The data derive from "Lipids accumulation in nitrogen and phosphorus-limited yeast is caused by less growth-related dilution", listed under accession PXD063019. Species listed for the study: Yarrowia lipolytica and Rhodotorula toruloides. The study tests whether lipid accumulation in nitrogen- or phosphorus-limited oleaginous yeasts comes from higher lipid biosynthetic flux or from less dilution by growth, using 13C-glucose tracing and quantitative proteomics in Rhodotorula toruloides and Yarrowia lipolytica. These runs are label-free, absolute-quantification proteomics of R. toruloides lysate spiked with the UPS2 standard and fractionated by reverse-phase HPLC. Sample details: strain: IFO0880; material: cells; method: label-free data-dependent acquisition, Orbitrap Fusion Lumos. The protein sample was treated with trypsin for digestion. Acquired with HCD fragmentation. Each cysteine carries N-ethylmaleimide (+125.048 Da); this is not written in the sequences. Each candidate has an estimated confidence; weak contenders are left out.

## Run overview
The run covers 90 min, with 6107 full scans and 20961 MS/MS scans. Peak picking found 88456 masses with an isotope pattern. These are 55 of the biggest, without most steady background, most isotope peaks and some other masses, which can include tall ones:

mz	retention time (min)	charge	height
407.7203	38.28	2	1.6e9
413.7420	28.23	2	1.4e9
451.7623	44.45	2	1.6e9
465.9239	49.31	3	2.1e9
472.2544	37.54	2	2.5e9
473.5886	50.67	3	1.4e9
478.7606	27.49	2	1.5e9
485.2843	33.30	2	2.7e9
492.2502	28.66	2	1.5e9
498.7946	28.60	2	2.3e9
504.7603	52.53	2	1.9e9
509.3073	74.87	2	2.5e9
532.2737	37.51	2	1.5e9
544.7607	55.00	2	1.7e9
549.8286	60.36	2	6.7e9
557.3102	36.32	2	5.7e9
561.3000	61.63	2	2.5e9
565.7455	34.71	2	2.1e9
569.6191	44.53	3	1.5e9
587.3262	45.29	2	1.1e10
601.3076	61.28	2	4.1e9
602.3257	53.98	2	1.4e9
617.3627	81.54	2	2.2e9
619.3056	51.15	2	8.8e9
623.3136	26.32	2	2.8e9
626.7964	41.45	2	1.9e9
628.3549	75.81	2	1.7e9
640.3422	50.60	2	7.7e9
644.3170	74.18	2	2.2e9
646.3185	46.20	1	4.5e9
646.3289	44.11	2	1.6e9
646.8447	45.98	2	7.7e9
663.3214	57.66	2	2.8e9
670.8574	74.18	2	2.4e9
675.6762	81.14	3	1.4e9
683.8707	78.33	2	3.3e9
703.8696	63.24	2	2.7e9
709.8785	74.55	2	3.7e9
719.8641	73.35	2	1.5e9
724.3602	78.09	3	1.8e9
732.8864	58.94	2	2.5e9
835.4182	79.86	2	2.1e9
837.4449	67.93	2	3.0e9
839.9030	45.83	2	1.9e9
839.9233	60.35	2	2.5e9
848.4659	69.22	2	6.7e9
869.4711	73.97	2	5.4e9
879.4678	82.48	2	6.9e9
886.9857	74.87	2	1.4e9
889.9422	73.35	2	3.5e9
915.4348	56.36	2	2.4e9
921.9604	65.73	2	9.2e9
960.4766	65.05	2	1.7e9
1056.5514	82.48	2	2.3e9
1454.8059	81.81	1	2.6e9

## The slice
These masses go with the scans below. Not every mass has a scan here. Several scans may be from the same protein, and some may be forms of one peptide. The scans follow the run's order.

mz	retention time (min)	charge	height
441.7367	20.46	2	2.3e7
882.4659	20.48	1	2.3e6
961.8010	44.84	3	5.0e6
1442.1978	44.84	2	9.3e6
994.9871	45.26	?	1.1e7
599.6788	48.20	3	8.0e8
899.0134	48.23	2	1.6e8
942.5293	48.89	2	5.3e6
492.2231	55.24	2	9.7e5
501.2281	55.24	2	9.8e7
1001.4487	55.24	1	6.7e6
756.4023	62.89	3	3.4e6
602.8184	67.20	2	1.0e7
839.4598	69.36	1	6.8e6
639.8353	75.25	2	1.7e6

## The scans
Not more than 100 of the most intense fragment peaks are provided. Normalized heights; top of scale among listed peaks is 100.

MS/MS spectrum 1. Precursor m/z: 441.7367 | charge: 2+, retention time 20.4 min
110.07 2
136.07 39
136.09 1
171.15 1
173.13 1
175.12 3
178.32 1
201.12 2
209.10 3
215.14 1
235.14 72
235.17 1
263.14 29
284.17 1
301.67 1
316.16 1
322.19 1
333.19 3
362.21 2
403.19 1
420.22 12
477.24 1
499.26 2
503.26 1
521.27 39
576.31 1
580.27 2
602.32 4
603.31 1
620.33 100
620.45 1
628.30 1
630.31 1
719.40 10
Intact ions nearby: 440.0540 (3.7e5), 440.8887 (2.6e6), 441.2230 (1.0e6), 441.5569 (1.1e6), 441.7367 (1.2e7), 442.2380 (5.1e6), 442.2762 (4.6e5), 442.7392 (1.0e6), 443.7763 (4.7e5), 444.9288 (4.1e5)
Proposed peptide: YVVTSGTR
Chance of being right: 0.99
Source protein: U3 small nucleolar RNA-associated protein 15 (Rt10032_c07g3250, A0A511KFS0)
Peak labels:
ion	m/z
Imm-Y	136.07
VT-CO internal	173.13
y1	175.12
VT internal	201.12
a2	235.14
b2	263.14
y6-H2O++	301.67
y3-NH3	316.16
y3	333.19
b3	362.21
y4-NH3	403.19
y4	420.22
y5-H2O	503.26
y5	521.27
y6-H2O	602.32
y6-NH3	603.31
y6	620.33
y7	719.40
Apparently also in the isolation window: AHLEELESQHK, charge 3, m/z 440.89; its peaks: b2 209.10, y2 284.17, b3 322.19, y4 499.26, b5 580.27, y5 628.30

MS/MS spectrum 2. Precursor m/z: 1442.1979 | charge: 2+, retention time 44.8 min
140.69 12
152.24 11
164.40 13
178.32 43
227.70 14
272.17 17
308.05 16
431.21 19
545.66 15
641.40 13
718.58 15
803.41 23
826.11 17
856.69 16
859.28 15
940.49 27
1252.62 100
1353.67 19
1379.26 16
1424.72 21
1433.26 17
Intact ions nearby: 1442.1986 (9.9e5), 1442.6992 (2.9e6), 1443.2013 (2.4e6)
Proposed peptide: ATVTTLDTPNSTEQATPTNGPTPSQTPR
Chance of being right: 0.60
Source protein: BY PROTMAP: gi|342319120|gb|EGU11071.1| PH domain-containing protein [Rhodotorula glutinis ATCC 204091] (FGENESH: predicted gene_3.80, A0A0K3CA95), if the peptide is right
Peak labels:
ion	m/z
y2	272.17
TTLD internal	431.21
b8	803.41
y9	940.49
y12	1252.62
y13	1353.67
y14	1424.72

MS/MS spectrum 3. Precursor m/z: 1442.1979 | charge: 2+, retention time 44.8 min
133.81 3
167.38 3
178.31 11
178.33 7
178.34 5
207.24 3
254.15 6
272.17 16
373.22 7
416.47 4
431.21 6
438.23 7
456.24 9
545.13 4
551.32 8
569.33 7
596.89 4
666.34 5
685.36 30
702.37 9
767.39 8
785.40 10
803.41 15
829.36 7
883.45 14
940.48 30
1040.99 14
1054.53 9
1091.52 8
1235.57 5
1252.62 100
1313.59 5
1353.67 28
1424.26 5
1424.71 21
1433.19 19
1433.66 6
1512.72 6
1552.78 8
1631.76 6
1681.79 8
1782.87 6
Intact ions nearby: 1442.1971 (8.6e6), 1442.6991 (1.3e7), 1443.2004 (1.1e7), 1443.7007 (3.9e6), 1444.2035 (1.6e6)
Proposed peptide: ATVTTLDTPNSTEQATPTNGPTPSQTPR
Chance of being right: 0.99
Source protein: BY PROTMAP: gi|342319120|gb|EGU11071.1| PH domain-containing protein [Rhodotorula glutinis ATCC 204091] (FGENESH: predicted gene_3.80, A0A0K3CA95)
Peak labels:
ion	m/z
b3-H2O	254.15
y2	272.17
y3	373.22
TTLD internal	431.21
b5-H2O	456.24
b6-H2O	569.33
y6	685.36
b7	702.37
b8-H2O	785.40
b8	803.41
y8	883.45
y9	940.48
y20++	1040.99
y10	1054.53
y21++	1091.52
y12	1252.62
y13	1353.67
y14	1424.71
p-H2O++	1433.19
b15-H2O	1512.72
y15	1552.78
b16	1631.76
y16	1681.79
y17	1782.87

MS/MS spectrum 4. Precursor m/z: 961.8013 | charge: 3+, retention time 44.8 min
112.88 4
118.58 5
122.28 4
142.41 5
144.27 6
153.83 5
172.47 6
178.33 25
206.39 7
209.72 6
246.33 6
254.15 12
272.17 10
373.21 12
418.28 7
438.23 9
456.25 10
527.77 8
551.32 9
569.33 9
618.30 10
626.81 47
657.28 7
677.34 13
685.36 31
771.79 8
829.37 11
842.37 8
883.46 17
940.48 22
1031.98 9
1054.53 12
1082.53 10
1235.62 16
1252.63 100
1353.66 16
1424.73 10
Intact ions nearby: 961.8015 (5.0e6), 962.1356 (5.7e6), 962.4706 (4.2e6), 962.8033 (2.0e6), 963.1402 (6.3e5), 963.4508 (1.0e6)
Same neutral mass as scan 3, in a different charge state and at about the same time. The peaks in common include scan 3's y2, y6, y8, y9, y10, y12, y13 and y14.
Proposed peptide: ATVTTLDTPNSTEQATPTNGPTPSQTPR
Chance of being right: 0.90
Source protein: BY PROTMAP: gi|342319120|gb|EGU11071.1| PH domain-containing protein [Rhodotorula glutinis ATCC 204091] (FGENESH: predicted gene_3.80, A0A0K3CA95)
Peak labels:
ion	m/z
b3-H2O	254.15
y2	272.17
b4	373.21
b5-H2O	456.25
y10++	527.77
b6-H2O	569.33
y12-NH3++	618.30
y12++	626.81
PNSTEQ internal	657.28
y13++	677.34
y6	685.36
y8	883.46
y9	940.48
y20-H2O++	1031.98
y10	1054.53
y12	1252.63
y13	1353.66
y14	1424.73

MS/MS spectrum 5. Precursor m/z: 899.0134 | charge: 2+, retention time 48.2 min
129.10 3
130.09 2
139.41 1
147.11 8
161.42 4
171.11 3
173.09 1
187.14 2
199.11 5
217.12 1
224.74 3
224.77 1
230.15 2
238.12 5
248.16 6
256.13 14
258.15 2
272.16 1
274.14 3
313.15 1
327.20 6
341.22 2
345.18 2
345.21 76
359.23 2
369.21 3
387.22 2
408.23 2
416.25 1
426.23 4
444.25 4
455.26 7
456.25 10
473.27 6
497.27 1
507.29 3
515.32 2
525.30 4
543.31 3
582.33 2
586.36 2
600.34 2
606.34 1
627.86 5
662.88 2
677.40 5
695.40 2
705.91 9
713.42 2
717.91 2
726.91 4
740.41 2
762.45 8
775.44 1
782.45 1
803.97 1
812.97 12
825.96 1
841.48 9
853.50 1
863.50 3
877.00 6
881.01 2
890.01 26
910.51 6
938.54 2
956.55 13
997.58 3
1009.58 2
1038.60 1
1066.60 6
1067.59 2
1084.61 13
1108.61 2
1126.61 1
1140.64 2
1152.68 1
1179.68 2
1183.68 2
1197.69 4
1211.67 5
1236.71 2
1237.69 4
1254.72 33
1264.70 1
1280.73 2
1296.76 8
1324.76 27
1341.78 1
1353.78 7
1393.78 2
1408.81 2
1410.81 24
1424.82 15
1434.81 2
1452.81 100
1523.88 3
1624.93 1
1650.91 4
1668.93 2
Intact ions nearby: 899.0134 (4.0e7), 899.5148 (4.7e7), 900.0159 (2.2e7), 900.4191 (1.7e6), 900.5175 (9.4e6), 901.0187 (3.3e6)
Proposed peptide: ATTLGVGISRPSAIQPTK
Chance of being right: 0.99
Source protein: Isocitrate dehydrogenase [NAD] subunit 1, mitochondrial (Rt10032_c07g3058, A0A511KF91)
Peak labels:
ion	m/z
y1-H2O	129.10
y1-NH3	130.09
y1	147.11
LG internal	171.11
b2	173.09
PT internal	199.11
y2-H2O	230.15
y2	248.16
b3-H2O	256.13
GIS internal	258.15
TLG internal	272.16
b3	274.14
y3-H2O	327.20
y3	345.21
a4	359.23
b4-H2O	369.21
b4	387.22
a5	416.25
b5-H2O	426.23
b5	444.25
y4-H2O	455.26
y4-NH3	456.25
y4	473.27
PSAIQ internal	497.27
a6	515.32
b6-H2O	525.30
b6	543.31
b7-H2O	582.33
y5	586.36
b7	600.34
b13++	606.34
y12++	627.86
b14++	662.88
y13++	677.40
b8-H2O	695.40
y14++	705.91
b8	713.42
b15-H2O++	717.91
b15++	726.91
y15++	762.45
b16++	775.44
b9-H2O	782.45
y16-H2O++	803.97
y16++	812.97
b17++	825.96
y8	841.48
y17++	863.50
p-H2O++	890.01
b10-H2O	938.54
b10	956.55
y9	997.58
y10-H2O	1066.60
y10-NH3	1067.59
y10	1084.61
b12	1140.64
y11-H2O	1179.68
a13	1183.68
y11	1197.69
b13	1211.67
y12-H2O	1236.71
y12-NH3	1237.69
y12	1254.72
a14	1296.76
b14	1324.76
y13	1353.78
y14-NH3	1393.78
y14	1410.81
a15	1424.82
b15-H2O	1434.81
b15	1452.81
y15	1523.88
y16	1624.93
b17	1650.91

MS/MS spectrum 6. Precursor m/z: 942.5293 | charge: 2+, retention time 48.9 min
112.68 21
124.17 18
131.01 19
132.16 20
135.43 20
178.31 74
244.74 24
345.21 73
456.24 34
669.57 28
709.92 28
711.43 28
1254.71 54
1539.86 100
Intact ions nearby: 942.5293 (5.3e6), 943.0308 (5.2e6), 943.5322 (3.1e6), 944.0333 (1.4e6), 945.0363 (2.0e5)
Relative to scan 5, this peptide measures about 87.03 Da heavier. Recurring here: that scan's y3 and y12. Shifted by that mass: that scan's b15 to 1539.86 (b16 here).
Proposed peptide: SATTLGVGISRPSAIQPTK
Chance of being right: 0.60
Source protein: Isocitrate dehydrogenase [NAD] subunit 1, mitochondrial (Rt10032_c07g3058, A0A511KF91), if the peptide is right
Peak labels:
ion	m/z
y3	345.21
b5-H2O	456.24
y12	1254.71
b16	1539.86

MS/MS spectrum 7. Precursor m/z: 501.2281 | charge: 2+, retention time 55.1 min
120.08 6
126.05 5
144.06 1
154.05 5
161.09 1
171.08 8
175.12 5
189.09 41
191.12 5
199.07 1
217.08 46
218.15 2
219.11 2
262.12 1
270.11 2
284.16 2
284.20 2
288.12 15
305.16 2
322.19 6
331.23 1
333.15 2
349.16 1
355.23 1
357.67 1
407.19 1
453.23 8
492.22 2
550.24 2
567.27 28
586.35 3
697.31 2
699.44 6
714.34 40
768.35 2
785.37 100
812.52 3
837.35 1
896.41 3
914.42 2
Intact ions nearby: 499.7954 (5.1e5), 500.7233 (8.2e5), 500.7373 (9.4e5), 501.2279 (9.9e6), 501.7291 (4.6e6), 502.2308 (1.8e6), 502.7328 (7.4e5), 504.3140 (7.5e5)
Proposed peptide: SEAFNMFR
Chance of being right: 0.99
Source protein: Arp2/3 complex 41 kDa subunit (FGENESH: predicted gene_9.116, A0A0K3CGT4)
Peak labels:
ion	m/z
Imm-F	120.08
y1	175.12
a2	189.09
AF-CO internal	191.12
b2-H2O	199.07
b2	217.08
AF internal	219.11
FN internal	262.12
b3-H2O	270.11
b3	288.12
y2-NH3	305.16
y2	322.19
AFN internal	333.15
y5-NH3++	349.16
y5++	357.67
y3	453.23
p-H2O++	492.22
y4-NH3	550.24
y4	567.27
y5-NH3	697.31
y5	714.34
y6-NH3	768.35
y6	785.37
y7-H2O	896.41
y7	914.42

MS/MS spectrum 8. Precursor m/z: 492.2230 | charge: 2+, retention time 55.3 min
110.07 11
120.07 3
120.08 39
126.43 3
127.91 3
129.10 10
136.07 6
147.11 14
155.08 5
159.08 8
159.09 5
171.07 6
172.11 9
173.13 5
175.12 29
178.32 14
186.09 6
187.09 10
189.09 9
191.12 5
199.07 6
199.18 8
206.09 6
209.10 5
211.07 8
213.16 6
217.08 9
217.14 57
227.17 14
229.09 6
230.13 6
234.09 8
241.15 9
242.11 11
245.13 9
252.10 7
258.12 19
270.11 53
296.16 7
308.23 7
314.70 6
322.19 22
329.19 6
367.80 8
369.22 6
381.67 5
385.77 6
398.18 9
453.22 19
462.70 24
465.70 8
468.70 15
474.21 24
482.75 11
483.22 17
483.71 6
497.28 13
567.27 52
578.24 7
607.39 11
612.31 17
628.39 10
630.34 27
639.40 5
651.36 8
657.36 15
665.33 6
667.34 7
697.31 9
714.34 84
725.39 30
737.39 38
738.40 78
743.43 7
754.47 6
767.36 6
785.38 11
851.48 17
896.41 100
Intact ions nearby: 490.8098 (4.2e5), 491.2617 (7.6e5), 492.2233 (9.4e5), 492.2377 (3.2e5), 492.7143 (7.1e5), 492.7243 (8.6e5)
Relative to scan 7, the neutral mass is about 18.01 Da lighter. Shared peaks include scan 7's y1, y2, y3, y4, y5 and y6. Shifted by that mass: scan 7's b2 to 199.07, b3 to 270.11, y7 to 896.41.
Proposed peptide: SE(-18.01)AFNMFR
Chance of being right: 0.55
Competing matches: S(-18.01)EAFNMFR (0.30)
The fragments leave the site open.
Source protein: Arp2/3 complex 41 kDa subunit (FGENESH: predicted gene_9.116, A0A0K3CGT4)
Peak labels (best match):
ion	m/z
Imm-F	120.08
a2	171.07
y1	175.12
b2	199.07
a3	242.11
b3-H2O	252.10
b3	270.11
y2	322.19
y3	453.22
p-H2O++	483.22
p-NH3++	483.71
y4	567.27
y5-NH3	697.31
y5	714.34
y6	785.38
y7	896.41

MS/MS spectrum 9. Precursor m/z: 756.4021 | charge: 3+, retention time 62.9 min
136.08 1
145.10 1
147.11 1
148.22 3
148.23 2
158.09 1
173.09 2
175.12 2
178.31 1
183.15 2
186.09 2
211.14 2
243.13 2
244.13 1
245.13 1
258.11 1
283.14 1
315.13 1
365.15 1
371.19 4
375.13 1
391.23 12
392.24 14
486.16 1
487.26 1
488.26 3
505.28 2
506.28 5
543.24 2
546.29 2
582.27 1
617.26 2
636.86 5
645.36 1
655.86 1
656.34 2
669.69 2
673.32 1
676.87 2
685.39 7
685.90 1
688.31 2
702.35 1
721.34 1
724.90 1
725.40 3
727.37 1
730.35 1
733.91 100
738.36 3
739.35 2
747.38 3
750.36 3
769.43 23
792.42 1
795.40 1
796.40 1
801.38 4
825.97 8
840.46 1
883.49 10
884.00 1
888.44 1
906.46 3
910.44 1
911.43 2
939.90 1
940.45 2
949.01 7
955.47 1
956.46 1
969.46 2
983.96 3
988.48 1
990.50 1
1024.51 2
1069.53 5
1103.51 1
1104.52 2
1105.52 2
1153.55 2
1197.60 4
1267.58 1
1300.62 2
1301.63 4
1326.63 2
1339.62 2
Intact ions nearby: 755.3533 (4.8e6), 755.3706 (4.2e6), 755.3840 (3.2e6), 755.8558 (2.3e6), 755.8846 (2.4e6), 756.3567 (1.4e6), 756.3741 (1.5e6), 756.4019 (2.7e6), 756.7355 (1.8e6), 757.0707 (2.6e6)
Proposed peptide: LEQMDLAPPPPLGAPRPSPQR
Chance of being right: 0.99
Source protein: BY PROTMAP: gi|342319120|gb|EGU11071.1| PH domain-containing protein [Rhodotorula glutinis ATCC 204091] (FGENESH: predicted gene_3.80, A0A0K3CA95)
Peak labels:
ion	m/z
y1-NH3	158.09
y1	175.12
PL-CO internal	183.15
PL internal	211.14
b2	243.13
EQ internal	258.11
b3	371.19
QMD internal	375.13
y4	487.26
b5	617.26
y12++	636.86
y13-NH3++	676.87
y13++	685.39
a6	702.35
y14-H2O++	724.90
y14-NH3++	725.40
b6	730.35
y14++	733.91
y15++	769.43
b7	801.38
y16++	825.97
y17++	883.49
y18++	949.01

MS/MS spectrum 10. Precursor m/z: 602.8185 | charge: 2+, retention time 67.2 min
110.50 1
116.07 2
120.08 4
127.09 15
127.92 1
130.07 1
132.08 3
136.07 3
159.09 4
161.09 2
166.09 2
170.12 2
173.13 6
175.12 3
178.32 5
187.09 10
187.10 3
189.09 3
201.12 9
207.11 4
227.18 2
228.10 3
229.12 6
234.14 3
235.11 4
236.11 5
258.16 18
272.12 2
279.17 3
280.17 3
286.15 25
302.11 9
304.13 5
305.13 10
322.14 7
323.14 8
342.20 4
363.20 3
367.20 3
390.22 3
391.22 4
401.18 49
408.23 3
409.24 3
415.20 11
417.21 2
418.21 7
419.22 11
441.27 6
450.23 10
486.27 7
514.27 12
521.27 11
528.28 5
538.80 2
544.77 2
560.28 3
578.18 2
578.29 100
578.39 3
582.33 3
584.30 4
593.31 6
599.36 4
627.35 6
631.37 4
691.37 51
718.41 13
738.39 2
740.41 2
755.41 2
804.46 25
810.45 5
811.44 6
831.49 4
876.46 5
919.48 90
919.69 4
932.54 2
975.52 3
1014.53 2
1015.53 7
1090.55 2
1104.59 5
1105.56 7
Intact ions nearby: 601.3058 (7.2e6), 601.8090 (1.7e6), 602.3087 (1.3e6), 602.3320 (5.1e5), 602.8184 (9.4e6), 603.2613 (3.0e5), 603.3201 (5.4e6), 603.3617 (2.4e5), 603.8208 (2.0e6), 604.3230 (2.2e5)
Proposed peptide: VWDLLGASTSR
Chance of being right: 0.99
Source protein: U3 small nucleolar RNA-associated protein 15 (Rt10032_c07g3250, A0A511KFS0)
Peak labels:
ion	m/z
Imm-W	159.09
ST-CO internal	161.09
y1	175.12
ST internal	189.09
DL-CO internal	201.12
LL internal	227.18
DL internal	229.12
a2	258.16
b2	286.15
WD internal	302.11
DLL internal	342.20
y3	363.20
b3	401.18
WDL internal	415.20
y4	450.23
a4	486.27
b4	514.27
y5	521.27
WDLL internal	528.28
y10-NH3++	544.77
y6-H2O	560.28
y6	578.29
a5	599.36
b5	627.35
y7	691.37
b7	755.41
y8	804.46
y9	919.48
y10	1105.56

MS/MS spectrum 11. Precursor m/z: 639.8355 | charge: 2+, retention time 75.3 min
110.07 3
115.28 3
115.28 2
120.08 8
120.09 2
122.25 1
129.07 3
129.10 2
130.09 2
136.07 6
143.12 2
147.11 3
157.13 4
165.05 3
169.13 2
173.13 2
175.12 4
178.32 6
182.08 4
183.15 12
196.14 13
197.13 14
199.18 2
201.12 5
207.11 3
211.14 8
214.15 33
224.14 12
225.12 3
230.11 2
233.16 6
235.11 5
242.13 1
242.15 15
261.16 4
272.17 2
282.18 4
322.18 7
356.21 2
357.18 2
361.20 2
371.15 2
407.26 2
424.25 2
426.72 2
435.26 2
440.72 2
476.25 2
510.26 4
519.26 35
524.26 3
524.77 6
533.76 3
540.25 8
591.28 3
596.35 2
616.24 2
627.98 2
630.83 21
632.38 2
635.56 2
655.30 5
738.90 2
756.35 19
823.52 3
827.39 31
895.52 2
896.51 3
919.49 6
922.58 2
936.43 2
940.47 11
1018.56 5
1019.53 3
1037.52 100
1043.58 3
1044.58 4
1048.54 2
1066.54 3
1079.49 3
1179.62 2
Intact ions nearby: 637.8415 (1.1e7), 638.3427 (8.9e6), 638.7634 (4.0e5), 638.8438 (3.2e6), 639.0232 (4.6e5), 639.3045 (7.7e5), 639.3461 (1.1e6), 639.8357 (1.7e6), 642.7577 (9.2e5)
Proposed peptide: QLPLATMYWR
Chance of being right: 0.99
Source protein: BY PROTMAP: gi|472584611|gb|EMS22197.1| WD repeat protein [Rhodosporidium toruloides NP11] gi|647399282|emb|CDR43849.1| RHTO0S08e06986g1_1 [Rhodosporidium toruloides] (FGENESH: predicted gene_5.542, A0A0K3CIS9)
Peak labels:
ion	m/z
Imm-Y	136.07
y1	175.12
LP-CO internal	183.15
LP internal	211.14
a2	214.15
b2-H2O	224.14
b2-NH3	225.12
b2	242.15
PLA internal	282.18
b3-NH3	322.18
y2	361.20
b4-NH3	435.26
y8-H2O++	510.26
y8++	519.26
y3	524.26
p-H2O++	630.83
y4	655.30
y5	756.35
y6	827.39
y7	940.47
y8	1037.52

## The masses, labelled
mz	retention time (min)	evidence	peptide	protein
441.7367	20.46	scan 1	YVVTSGTR	U3 small nucleolar RNA-associated protein 15 (A0A511KFS0)
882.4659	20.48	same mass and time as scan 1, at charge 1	YVVTSGTR	U3 small nucleolar RNA-associated protein 15 (A0A511KFS0)
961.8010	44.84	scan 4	ATVTTLDTPNSTEQATPTNGPTPSQTPR	BY PROTMAP: gi|342319120|gb|EGU11071.1| PH domain-containing protein [Rhodotorula glutinis ATCC 204091] (A0A0K3CA95)
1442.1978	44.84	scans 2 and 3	ATVTTLDTPNSTEQATPTNGPTPSQTPR	BY PROTMAP: gi|342319120|gb|EGU11071.1| PH domain-containing protein [Rhodotorula glutinis ATCC 204091] (A0A0K3CA95)
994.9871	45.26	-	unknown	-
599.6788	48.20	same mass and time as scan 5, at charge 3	ATTLGVGISRPSAIQPTK	Isocitrate dehydrogenase [NAD] subunit 1, mitochondrial (A0A511KF91)
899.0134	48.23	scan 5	ATTLGVGISRPSAIQPTK	Isocitrate dehydrogenase [NAD] subunit 1, mitochondrial (A0A511KF91)
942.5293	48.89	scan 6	SATTLGVGISRPSAIQPTK (uncertain)	Isocitrate dehydrogenase [NAD] subunit 1, mitochondrial (A0A511KF91), if the peptide is right
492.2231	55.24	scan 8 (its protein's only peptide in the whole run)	SE(-18.01)AFNMFR (site uncertain)	Arp2/3 complex 41 kDa subunit (A0A0K3CGT4) (rests on one peptide)
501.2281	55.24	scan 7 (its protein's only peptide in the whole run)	SEAFNMFR	Arp2/3 complex 41 kDa subunit (A0A0K3CGT4) (rests on one peptide)
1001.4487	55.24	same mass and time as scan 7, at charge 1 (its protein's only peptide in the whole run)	SEAFNMFR	Arp2/3 complex 41 kDa subunit (A0A0K3CGT4) (rests on one peptide)
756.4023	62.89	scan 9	LEQMDLAPPPPLGAPRPSPQR	BY PROTMAP: gi|342319120|gb|EGU11071.1| PH domain-containing protein [Rhodotorula glutinis ATCC 204091] (A0A0K3CA95)
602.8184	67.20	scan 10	VWDLLGASTSR	U3 small nucleolar RNA-associated protein 15 (A0A511KFS0)
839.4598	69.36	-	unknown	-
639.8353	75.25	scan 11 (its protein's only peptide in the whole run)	QLPLATMYWR	BY PROTMAP: gi|472584611|gb|EMS22197.1| WD repeat protein [Rhodosporidium toruloides NP11] gi|647399282|emb|CDR43849.1| RHTO0S08e06986g1_1 [Rhodosporidium toruloides] (A0A0K3CIS9) (rests on one peptide)

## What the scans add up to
- Scans 1 and 10: 2 peptides of U3 small nucleolar RNA-associated protein 15 (Rt10032_c07g3250, A0A511KFS0). These scans cover residues 64-71 and 247-257 of its 563 residues.
- Scans 3, 4 and 9: 2 peptides of BY PROTMAP: gi|342319120|gb|EGU11071.1| PH domain-containing protein [Rhodotorula glutinis ATCC 204091] (FGENESH: predicted gene_3.80, A0A0K3CA95). These scans cover residues 295-322 and 439-459 of its 1185 residues. Scan 2 may belong here too.